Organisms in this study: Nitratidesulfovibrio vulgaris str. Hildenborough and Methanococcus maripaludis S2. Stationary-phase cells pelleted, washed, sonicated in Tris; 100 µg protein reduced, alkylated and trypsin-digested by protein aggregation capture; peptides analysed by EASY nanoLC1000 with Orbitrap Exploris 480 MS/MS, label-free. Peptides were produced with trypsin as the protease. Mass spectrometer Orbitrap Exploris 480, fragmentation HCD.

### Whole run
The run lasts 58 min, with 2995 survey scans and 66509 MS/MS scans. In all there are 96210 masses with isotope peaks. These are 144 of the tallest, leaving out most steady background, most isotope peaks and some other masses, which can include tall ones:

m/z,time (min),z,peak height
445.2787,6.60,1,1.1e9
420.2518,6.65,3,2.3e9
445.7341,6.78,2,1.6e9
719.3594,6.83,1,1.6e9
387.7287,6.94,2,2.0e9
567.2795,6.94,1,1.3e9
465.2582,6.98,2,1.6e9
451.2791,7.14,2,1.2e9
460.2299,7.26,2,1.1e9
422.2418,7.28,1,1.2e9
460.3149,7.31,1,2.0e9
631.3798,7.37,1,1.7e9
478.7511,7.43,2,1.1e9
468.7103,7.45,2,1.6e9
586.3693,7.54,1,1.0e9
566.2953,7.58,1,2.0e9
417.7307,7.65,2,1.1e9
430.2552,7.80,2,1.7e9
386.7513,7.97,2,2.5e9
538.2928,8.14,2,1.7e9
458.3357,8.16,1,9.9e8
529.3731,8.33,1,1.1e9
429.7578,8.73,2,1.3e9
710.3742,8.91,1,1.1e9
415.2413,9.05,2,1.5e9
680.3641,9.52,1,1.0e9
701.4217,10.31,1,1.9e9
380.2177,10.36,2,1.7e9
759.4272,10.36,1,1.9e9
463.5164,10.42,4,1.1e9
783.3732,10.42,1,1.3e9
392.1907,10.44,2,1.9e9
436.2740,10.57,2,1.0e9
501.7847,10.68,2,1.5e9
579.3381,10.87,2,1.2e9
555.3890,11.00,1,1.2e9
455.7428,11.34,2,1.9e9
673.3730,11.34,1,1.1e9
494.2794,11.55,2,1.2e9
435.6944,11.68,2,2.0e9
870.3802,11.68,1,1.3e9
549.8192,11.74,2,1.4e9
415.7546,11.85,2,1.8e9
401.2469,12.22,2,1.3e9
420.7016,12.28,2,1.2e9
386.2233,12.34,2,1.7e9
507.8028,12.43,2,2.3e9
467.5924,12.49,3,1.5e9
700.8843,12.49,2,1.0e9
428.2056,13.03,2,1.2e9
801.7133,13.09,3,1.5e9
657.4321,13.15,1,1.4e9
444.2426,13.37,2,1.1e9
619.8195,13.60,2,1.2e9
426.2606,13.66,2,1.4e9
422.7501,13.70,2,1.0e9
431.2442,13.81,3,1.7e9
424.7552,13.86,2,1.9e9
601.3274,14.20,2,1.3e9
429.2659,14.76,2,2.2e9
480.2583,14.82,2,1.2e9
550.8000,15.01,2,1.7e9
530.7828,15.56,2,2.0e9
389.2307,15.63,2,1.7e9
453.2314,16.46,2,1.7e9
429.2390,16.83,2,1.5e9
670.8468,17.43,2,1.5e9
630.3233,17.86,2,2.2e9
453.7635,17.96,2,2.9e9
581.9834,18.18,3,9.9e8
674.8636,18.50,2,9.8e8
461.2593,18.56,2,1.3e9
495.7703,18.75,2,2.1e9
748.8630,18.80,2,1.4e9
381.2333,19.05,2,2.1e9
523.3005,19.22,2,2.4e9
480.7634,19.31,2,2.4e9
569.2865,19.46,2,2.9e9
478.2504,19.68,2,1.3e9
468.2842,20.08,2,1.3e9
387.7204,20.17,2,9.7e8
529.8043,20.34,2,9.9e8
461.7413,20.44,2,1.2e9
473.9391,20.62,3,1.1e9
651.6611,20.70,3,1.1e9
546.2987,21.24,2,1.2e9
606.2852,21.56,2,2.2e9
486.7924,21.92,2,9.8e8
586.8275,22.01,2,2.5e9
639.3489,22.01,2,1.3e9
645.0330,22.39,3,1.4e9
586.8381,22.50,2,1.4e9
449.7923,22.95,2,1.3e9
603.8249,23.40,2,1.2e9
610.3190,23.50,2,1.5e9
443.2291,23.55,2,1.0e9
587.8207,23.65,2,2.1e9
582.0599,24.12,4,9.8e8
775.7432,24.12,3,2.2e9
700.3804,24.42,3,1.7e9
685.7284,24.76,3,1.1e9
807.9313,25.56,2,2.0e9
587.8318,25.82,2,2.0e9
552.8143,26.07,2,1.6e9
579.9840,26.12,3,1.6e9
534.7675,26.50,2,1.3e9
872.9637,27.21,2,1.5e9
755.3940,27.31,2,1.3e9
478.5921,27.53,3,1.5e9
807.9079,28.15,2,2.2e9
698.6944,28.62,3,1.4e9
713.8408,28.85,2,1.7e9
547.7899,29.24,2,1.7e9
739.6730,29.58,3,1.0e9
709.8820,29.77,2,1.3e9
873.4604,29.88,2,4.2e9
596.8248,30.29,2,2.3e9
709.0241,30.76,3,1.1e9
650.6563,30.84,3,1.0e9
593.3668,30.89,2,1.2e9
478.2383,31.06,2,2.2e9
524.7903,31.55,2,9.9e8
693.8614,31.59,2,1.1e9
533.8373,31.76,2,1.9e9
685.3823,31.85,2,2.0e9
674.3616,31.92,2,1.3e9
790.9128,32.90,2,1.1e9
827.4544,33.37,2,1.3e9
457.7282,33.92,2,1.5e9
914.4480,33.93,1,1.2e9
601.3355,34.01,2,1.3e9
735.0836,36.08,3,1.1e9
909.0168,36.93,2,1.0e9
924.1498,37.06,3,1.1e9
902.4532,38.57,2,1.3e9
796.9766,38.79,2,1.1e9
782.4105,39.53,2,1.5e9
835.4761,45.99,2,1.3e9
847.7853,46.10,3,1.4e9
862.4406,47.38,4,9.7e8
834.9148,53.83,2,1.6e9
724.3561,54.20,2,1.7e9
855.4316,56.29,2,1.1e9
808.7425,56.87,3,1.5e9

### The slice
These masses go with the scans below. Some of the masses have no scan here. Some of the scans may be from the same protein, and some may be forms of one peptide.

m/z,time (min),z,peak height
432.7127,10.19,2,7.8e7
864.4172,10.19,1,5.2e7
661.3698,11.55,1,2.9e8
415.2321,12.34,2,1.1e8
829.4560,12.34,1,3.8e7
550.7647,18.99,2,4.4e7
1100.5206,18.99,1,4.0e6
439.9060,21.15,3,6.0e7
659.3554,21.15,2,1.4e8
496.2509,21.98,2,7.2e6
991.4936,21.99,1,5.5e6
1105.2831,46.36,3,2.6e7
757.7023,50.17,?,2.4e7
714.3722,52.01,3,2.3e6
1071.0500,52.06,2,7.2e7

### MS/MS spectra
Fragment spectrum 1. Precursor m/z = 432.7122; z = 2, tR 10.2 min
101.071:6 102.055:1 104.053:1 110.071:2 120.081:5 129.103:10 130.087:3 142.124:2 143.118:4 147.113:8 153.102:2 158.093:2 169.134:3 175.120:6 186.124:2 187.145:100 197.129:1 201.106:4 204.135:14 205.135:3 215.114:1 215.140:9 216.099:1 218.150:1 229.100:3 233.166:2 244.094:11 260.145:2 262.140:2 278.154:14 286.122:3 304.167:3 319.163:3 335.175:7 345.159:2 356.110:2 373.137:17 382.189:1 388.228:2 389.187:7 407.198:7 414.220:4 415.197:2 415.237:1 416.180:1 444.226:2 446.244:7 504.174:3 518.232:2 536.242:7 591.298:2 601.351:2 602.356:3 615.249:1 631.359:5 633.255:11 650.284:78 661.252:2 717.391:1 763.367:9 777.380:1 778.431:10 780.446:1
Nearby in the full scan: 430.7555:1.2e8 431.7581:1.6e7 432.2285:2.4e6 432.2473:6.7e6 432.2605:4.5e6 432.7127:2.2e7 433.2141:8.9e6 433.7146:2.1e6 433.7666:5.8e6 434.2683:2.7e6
Peak labels:
102.055 imm. E
104.053 imm. M
129.103 y1-H2O
130.087 y1-NH3
147.113 y1
187.145 a2
197.129 b2-H2O
215.140 b2
216.099 int(NE-CO)
244.094 int(NE)
260.145 y2-H2O
278.154 y2
373.137 int(NEE)
382.189 y6²⁺
389.187 y3-H2O
407.198 y3
504.174 int(NEEM)
518.232 y4-H2O
536.242 y4
633.255 y5-NH3
650.284 y5
763.367 y6
Candidate: TINEEMK (confidence 99%)
From: NADP-dependent malic enzyme-related protein (DVU_0414, Q72F04, Nitratidesulfovibrio vulgaris)

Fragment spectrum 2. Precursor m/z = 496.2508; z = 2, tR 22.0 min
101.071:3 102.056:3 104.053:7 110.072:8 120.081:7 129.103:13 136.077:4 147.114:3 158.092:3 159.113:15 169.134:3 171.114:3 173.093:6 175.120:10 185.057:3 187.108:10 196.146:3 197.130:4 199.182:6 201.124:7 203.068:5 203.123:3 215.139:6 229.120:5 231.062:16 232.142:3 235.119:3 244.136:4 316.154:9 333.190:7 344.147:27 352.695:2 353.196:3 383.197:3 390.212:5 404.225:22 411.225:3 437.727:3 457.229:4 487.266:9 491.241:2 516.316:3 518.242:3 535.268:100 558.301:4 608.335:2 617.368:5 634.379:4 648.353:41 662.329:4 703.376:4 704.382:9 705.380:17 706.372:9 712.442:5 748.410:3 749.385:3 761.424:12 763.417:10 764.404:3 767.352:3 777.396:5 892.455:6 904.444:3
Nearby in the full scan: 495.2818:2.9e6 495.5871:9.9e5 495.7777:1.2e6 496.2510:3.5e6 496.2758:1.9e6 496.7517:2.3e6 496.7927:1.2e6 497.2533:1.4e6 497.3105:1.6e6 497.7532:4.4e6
Peak labels:
104.053 imm. M
158.092 y1-NH3
173.093 int(AT)
175.120 y1
201.124 int(DL-CO)
203.068 a2
229.120 int(DL)
231.062 b2
232.142 y2
316.154 a3
333.190 y3
344.147 b3
404.225 y4
457.229 b4
518.242 y5-NH3
535.268 y5
648.353 y6
Candidate: DDLIMATGR (confidence 99%)
From: NADP-dependent malic enzyme-related protein (DVU_0414, Q72F04, Nitratidesulfovibrio vulgaris)

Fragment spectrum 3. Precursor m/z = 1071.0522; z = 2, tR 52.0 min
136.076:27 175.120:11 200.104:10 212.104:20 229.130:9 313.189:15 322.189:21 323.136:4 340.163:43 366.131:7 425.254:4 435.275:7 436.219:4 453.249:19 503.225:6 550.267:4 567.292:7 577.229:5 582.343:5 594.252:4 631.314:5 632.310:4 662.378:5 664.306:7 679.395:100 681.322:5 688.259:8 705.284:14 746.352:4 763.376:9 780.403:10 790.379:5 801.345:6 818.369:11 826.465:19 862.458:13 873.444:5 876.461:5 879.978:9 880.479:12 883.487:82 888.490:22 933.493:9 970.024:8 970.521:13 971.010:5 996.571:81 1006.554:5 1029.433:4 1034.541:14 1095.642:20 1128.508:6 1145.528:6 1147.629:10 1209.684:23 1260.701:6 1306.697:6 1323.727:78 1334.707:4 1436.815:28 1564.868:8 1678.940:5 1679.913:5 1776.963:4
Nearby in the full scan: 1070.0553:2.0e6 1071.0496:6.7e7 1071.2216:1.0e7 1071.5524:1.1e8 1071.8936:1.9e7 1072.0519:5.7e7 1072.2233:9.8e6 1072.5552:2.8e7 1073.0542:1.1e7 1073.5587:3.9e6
Peak labels:
136.076 imm. Y
175.120 y1
212.104 int(PN)
322.189 y2
340.163 int(PNQ)
366.131 b3
435.275 y3
453.249 int(PNQI)
503.225 int(YPNQ)
567.292 int(PNQIN)
577.229 b5
582.343 y4
679.395 y5
688.259 b6-NH3
705.284 b6
790.379 a7
801.345 b7-NH3
818.369 b7
826.465 y6
879.978 y15-NH3²⁺
880.479 y15-NH3²⁺ iso1
883.487 y7
888.490 y15²⁺
970.024 y16²⁺
970.521 y16²⁺ iso1
996.571 y8
1029.433 b9-NH3
1095.642 y9
1128.508 b10-NH3
1145.528 b10
1209.684 y10
1306.697 y11-NH3
1323.727 y11
1436.815 y12
1564.868 y13
Candidate: SDYPNQINNVLGFPFIFR (confidence 99%)
From: NADP-dependent malic enzyme-related protein (DVU_0414, Q72F04, Nitratidesulfovibrio vulgaris)

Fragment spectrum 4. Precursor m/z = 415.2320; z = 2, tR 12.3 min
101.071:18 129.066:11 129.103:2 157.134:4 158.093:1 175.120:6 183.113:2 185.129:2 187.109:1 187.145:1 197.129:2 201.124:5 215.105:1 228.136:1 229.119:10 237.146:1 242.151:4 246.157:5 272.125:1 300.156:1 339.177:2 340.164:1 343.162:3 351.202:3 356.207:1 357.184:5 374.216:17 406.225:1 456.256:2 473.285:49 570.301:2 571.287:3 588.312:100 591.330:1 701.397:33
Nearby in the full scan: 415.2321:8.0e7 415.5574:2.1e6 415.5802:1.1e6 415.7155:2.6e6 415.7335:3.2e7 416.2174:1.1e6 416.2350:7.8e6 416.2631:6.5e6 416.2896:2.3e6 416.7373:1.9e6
Peak labels:
101.071 a2
129.066 b2
157.134 int(AL-CO)
158.093 y1-NH3
175.120 y1
185.129 int(AL)
187.109 int(DV-CO)
201.124 int(LD-CO)
215.105 int(DV)
228.136 int(VQ)
229.119 int(LD)
237.146 y4²⁺
242.151 b3
246.157 y2
300.156 int(ALD)
343.162 int(DVQ)
351.202 y6²⁺
356.207 y3-H2O
374.216 y3
406.225 prec-H2O²⁺
456.256 y4-NH3
473.285 y4
570.301 y5-H2O
571.287 y5-NH3
588.312 y5
701.397 y6
Candidate: GALDVQAR (confidence 99%)
From: NADP-dependent malic enzyme-related protein (DVU_0414, Q72F04, Nitratidesulfovibrio vulgaris)

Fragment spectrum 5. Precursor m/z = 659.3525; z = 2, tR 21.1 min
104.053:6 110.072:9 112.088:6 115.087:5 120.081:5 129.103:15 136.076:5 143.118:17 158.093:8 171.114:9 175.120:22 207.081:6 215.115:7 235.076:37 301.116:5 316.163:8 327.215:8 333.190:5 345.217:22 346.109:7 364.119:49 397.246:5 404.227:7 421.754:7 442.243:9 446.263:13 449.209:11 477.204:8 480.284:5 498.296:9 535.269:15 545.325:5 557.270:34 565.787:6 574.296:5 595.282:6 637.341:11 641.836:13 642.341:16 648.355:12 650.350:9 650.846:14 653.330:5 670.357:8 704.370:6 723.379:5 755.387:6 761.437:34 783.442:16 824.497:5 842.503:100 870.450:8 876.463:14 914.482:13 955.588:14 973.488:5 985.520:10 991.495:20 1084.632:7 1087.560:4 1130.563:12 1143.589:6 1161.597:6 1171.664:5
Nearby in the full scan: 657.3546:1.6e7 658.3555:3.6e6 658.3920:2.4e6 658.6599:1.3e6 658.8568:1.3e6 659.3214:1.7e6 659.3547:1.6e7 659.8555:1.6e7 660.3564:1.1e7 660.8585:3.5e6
Against scan 2, this peptide measures about 326.20 Da heavier. The peaks in common include that scan's y1, y3, y4, y5 and y6. Moved by the same mass: that scan's b2 to 557.270 (b5 here), b3 to 670.357 (b6 here), b4 to 783.442 (b7 here).
Peak labels:
104.053 imm. M
112.088 imm. R-NH3
143.118 a2
158.093 y1-NH3
171.114 b2
175.120 y1
215.115 y2-NH3
316.163 y3-NH3
327.215 b3
333.190 y3
404.227 y4
442.243 b4
535.269 y5
557.270 b5
565.787 y10-NH3²⁺
574.296 y10²⁺
648.355 y6
650.350 prec-H2O²⁺
650.846 prec-NH3²⁺
653.330 b6-NH3
670.357 b6
761.437 y7
783.442 b7
876.463 y8
914.482 b8
973.488 y9-H2O
985.520 b9
991.495 y9
1130.563 y10-NH3
1143.589 b11
Candidate: AVRDDLIMATGR (confidence 99%)
From: NADP-dependent malic enzyme-related protein (DVU_0414, Q72F04, Nitratidesulfovibrio vulgaris)

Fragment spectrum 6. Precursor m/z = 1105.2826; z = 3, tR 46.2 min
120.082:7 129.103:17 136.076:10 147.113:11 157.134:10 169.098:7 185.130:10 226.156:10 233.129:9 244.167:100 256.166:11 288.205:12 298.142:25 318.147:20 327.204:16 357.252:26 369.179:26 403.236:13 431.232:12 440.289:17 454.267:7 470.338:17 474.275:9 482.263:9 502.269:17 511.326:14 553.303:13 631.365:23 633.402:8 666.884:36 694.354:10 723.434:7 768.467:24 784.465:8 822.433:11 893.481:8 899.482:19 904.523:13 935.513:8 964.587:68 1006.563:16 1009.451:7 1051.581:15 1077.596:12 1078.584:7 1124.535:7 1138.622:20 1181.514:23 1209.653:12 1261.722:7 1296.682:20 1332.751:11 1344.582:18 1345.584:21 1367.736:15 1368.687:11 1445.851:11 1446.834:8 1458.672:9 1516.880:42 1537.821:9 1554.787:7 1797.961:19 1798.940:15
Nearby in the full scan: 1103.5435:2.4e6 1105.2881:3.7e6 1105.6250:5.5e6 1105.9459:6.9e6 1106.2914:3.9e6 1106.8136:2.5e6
Peak labels:
120.082 imm. F
129.103 y1-H2O
136.076 imm. Y
147.113 y1
157.134 a2
169.098 int(PA)
185.130 b2
226.156 y2-H2O
244.167 y2
256.166 b3
298.142 int(PAE)
318.147 int(PYG)
327.204 b4
357.252 y3
369.179 int(PAEA)
431.232 int(PYGL)
440.289 b5
454.267 int(KEPV)
470.338 y4
482.263 int(PAEAL)
502.269 int(PYGLA)
511.326 b6
553.303 int(PAEALA)
631.365 b13²⁺
633.402 y5
666.884 b14²⁺
723.434 b15²⁺
768.467 b8
899.482 y17²⁺
904.523 y8
964.587 b10
1051.581 y9
1138.622 y10
1209.653 y11
1261.722 b13
1296.682 y12
1332.751 b14
1367.736 y13
1445.851 b15
1516.880 b16
1537.821 y15
1797.961 y17
Candidate: ALAALAKEPVPAEALAPYGLASASFGVDYIIPK (confidence 99%)
From: NADP-dependent malic enzyme-related protein (DVU_0414, Q72F04, Nitratidesulfovibrio vulgaris)

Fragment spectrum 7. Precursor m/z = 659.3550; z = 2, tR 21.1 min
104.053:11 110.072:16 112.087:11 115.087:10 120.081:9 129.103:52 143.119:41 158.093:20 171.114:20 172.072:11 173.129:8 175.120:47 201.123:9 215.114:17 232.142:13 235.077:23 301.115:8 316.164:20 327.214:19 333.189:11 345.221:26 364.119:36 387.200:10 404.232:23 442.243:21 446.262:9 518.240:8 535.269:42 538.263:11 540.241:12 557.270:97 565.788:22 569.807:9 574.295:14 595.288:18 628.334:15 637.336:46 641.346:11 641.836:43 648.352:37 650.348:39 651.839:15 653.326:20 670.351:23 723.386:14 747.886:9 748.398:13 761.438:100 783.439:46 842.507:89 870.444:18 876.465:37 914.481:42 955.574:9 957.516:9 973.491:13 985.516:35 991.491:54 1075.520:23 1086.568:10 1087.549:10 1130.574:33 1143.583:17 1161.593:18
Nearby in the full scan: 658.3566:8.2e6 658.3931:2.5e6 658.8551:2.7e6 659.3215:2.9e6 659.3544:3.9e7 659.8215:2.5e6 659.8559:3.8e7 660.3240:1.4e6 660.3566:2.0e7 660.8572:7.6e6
Same precursor as scan 5 and at about the same time. Shared peaks include that scan's y1, y3, y5, y6, y7, y8, y9 and y10²⁺.
Peak labels:
104.053 imm. M
112.087 imm. R-NH3
143.119 a2
158.093 y1-NH3
171.114 b2
175.120 y1
215.114 y2-NH3
232.142 y2
316.164 y3-NH3
327.214 b3
333.189 y3
387.200 y4-NH3
442.243 b4
518.240 y5-NH3
535.269 y5
540.241 b5-NH3
557.270 b5
565.788 y10-NH3²⁺
574.295 y10²⁺
648.352 y6
650.348 prec-H2O²⁺
653.326 b6-NH3
670.351 b6
761.438 y7
783.439 b7
876.465 y8
914.481 b8
957.516 a9
985.516 b9
991.491 y9
1086.568 b10
1130.574 y10-NH3
1143.583 b11
Candidate: AVRDDLIMATGR (confidence 99%)
From: NADP-dependent malic enzyme-related protein (DVU_0414, Q72F04, Nitratidesulfovibrio vulgaris)

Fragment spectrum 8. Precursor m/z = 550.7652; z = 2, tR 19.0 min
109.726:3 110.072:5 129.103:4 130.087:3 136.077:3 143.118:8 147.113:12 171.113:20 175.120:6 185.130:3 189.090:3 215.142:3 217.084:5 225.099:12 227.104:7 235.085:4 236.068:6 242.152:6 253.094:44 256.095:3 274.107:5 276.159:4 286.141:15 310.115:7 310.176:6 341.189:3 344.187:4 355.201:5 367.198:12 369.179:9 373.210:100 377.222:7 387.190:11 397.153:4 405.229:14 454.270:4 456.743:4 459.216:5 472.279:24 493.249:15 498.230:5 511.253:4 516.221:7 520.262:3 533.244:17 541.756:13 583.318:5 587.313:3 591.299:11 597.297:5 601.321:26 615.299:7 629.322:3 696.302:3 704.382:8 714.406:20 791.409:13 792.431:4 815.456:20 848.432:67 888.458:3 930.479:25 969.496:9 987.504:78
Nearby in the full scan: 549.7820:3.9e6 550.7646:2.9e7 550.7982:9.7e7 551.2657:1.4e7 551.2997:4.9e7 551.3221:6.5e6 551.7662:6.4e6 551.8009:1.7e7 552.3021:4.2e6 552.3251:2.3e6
Peak labels:
110.072 imm. H
175.120 y1
225.099 a2
235.085 b2-H2O
253.094 b2
310.115 b3
344.187 y6-NH3²⁺
397.153 b4
405.229 y3
493.249 y9²⁺
520.262 y4
541.756 prec-H2O²⁺
591.299 y5
696.302 b7
704.382 y6
791.409 y7
848.432 y8
Candidate: DHGSLADVMR (confidence 99%)
From: NADP-dependent malic enzyme-related protein (DVU_0414, Q72F04, Nitratidesulfovibrio vulgaris)
Further peaks fit a co-eluting peptide: IGDTIEVPEK, charge 2, m/z 550.80; its peaks: y1 147.113, b2 171.113, y2 276.159, b3 286.141, y3 373.210, b4 387.190, y4 472.279, y5 601.321, b6 629.322, y6 714.406, y7 815.456, y8 930.479, y9 987.504

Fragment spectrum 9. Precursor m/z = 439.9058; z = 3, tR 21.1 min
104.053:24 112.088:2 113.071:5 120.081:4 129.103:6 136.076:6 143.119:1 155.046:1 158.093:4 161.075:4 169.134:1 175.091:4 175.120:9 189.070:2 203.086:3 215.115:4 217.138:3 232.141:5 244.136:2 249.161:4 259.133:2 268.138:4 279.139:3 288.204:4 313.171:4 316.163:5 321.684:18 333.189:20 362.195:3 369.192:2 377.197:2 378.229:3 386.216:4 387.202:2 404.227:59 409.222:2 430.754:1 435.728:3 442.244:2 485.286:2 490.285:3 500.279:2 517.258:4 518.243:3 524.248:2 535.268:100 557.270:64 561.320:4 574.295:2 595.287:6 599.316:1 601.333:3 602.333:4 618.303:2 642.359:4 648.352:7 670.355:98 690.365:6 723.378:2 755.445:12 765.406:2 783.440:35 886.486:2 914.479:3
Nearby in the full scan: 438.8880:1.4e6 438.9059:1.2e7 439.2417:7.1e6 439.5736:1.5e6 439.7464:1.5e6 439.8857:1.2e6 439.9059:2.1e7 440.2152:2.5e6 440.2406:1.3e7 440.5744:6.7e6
The same neutral mass as scan 7, in a different charge state and at about the same time. Shared peaks include that scan's b7, b8, y1, y2, y3, y5, y6 and y10²⁺.
Peak labels:
104.053 imm. M
112.088 imm. R-NH3
143.119 a2
158.093 y1-NH3
175.091 int(MA-CO)
175.120 y1
203.086 int(MA)
215.115 y2-NH3
232.141 y2
259.133 y5-H2O²⁺
268.138 y5²⁺
279.139 b5²⁺
316.163 y3-NH3
333.189 y3
386.216 y4-H2O
387.202 y4-NH3
404.227 y4
442.244 b4
517.258 y5-H2O
518.243 y5-NH3
535.268 y5
557.270 b5
574.295 y10²⁺
642.359 a6
648.352 y6
670.355 b6
755.445 a7
783.440 b7
886.486 a8
914.479 b8
Candidate: AVRDDLIMATGR (confidence 99%)
From: NADP-dependent malic enzyme-related protein (DVU_0414, Q72F04, Nitratidesulfovibrio vulgaris)
Further peaks fit a co-eluting peptide: GMEALAMR, charge 2, m/z 439.72; its peaks: b2 189.070, y3 377.197, y4 490.285, y5 561.320, y6 690.365

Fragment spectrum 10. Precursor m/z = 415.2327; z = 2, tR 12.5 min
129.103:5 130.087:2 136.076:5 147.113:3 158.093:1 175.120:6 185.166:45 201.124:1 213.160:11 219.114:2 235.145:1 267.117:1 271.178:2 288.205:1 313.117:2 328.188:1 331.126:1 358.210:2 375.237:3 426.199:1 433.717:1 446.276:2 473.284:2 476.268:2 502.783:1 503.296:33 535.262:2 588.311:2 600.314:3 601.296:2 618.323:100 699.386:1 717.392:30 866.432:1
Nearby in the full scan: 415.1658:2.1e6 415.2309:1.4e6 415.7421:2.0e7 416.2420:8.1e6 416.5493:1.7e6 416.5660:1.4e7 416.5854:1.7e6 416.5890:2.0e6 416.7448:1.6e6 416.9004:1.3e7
Same precursor as scan 4 and at about the same time. The peaks in common include that scan's y1, y4 and y5.
Peak labels:
158.093 y1-NH3
175.120 y1
473.284 y4
588.311 y5
Candidate: GALDVQAR (confidence 90%)
From: NADP-dependent malic enzyme-related protein (DVU_0414, Q72F04, Nitratidesulfovibrio vulgaris)

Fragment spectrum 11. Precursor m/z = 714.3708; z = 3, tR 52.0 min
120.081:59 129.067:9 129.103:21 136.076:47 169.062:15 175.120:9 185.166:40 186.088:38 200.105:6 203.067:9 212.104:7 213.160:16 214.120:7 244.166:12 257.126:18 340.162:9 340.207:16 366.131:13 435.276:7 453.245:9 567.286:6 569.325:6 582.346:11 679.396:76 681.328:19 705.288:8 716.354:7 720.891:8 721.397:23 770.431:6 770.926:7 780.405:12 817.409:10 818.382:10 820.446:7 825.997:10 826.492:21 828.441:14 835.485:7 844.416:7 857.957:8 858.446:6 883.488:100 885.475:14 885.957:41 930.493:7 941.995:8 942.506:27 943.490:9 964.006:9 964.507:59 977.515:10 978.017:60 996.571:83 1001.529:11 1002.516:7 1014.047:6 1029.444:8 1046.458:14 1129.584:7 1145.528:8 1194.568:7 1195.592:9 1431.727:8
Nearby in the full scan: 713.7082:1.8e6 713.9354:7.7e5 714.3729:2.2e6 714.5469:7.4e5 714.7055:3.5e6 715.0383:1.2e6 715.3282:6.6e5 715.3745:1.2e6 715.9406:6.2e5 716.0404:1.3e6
Same neutral mass as scan 3, at another charge and at about the same time. Shared peaks include scan 3's b6, b10, y1, y3, y4, y5, y7 and y8.
Peak labels:
120.081 imm. F
136.076 imm. Y
175.120 y1
203.067 b2
340.162 int(PNQ)
366.131 b3
435.276 y3
453.245 int(PNQI)
582.346 y4
679.396 y5
705.288 b6
883.488 y7
996.571 y8
1046.458 b9
1145.528 b10
Candidate: SDYPNQINNVLGFPFIFR (confidence 99%)
From: NADP-dependent malic enzyme-related protein (DVU_0414, Q72F04, Nitratidesulfovibrio vulgaris)

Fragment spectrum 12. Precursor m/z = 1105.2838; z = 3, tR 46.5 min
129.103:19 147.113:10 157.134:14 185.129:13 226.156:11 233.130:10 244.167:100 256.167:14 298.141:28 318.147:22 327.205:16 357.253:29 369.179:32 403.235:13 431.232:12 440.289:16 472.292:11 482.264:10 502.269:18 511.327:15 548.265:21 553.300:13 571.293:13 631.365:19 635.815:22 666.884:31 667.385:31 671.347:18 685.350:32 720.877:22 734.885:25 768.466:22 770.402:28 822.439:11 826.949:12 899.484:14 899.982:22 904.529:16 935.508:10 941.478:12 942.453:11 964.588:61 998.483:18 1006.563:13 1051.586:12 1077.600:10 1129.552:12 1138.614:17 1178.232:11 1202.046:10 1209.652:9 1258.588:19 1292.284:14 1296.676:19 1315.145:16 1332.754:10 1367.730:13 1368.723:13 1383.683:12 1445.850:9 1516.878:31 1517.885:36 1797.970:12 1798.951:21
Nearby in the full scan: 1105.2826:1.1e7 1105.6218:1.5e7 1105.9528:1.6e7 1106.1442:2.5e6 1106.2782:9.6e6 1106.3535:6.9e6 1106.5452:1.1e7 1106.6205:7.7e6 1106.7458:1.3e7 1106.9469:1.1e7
Same precursor as scan 6 and at about the same time. Shared peaks include that scan's y8, y9, y10, y11, y12, y13, y17 and y17²⁺.
Peak labels:
129.103 y1-H2O
147.113 y1
157.134 a2
185.129 b2
226.156 y2-H2O
244.167 y2
256.167 b3
298.141 int(PAE)
318.147 int(PYG)
327.205 b4
357.253 y3
369.179 int(PAEA)
431.232 int(PYGL)
440.289 b5
482.264 int(PAEAL)
502.269 int(PYGLA)
511.327 b6
553.300 int(PAEALA)
631.365 b13²⁺
666.884 b14²⁺
667.385 b14²⁺ iso1
768.466 b8
899.484 y17²⁺
899.982 y17²⁺ iso1
904.529 y8
964.588 b10
1051.586 y9
1138.614 y10
1209.652 y11
1296.676 y12
1332.754 b14
1367.730 y13
1368.723 y13 iso1
1445.850 b15
1516.878 b16
1517.885 b16 iso1
1797.970 y17
Candidate: ALAALAKEPVPAEALAPYGLASASFGVDYIIPK (confidence 99%)
From: NADP-dependent malic enzyme-related protein (DVU_0414, Q72F04, Nitratidesulfovibrio vulgaris)

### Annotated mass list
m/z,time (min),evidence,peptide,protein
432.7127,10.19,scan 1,TINEEMK,NADP-dependent malic enzyme-related protein (Q72F04)
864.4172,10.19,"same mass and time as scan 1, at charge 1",TINEEMK,NADP-dependent malic enzyme-related protein (Q72F04)
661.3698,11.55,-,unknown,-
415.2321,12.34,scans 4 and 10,GALDVQAR,NADP-dependent malic enzyme-related protein (Q72F04)
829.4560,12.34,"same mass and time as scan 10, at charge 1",GALDVQAR,NADP-dependent malic enzyme-related protein (Q72F04)
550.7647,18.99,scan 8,DHGSLADVMR,NADP-dependent malic enzyme-related protein (Q72F04)
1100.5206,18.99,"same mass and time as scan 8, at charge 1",DHGSLADVMR,NADP-dependent malic enzyme-related protein (Q72F04)
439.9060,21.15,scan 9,AVRDDLIMATGR,NADP-dependent malic enzyme-related protein (Q72F04)
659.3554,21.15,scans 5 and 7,AVRDDLIMATGR,NADP-dependent malic enzyme-related protein (Q72F04)
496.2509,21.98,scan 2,DDLIMATGR,NADP-dependent malic enzyme-related protein (Q72F04)
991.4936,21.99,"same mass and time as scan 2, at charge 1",DDLIMATGR,NADP-dependent malic enzyme-related protein (Q72F04)
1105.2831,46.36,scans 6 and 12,ALAALAKEPVPAEALAPYGLASASFGVDYIIPK,NADP-dependent malic enzyme-related protein (Q72F04)
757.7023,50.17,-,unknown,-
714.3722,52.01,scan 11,SDYPNQINNVLGFPFIFR,NADP-dependent malic enzyme-related protein (Q72F04)
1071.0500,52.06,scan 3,SDYPNQINNVLGFPFIFR,NADP-dependent malic enzyme-related protein (Q72F04)

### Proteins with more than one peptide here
- Scans 1, 2, 3, 4, 5, 6, 7, 8, 9, 10, 11 and 12: 7 peptides of NADP-dependent malic enzyme-related protein (DVU_0414, Q72F04, Nitratidesulfovibrio vulgaris). These scans cover residues 244-253, 298-342 and 348-380 of its 439 residues.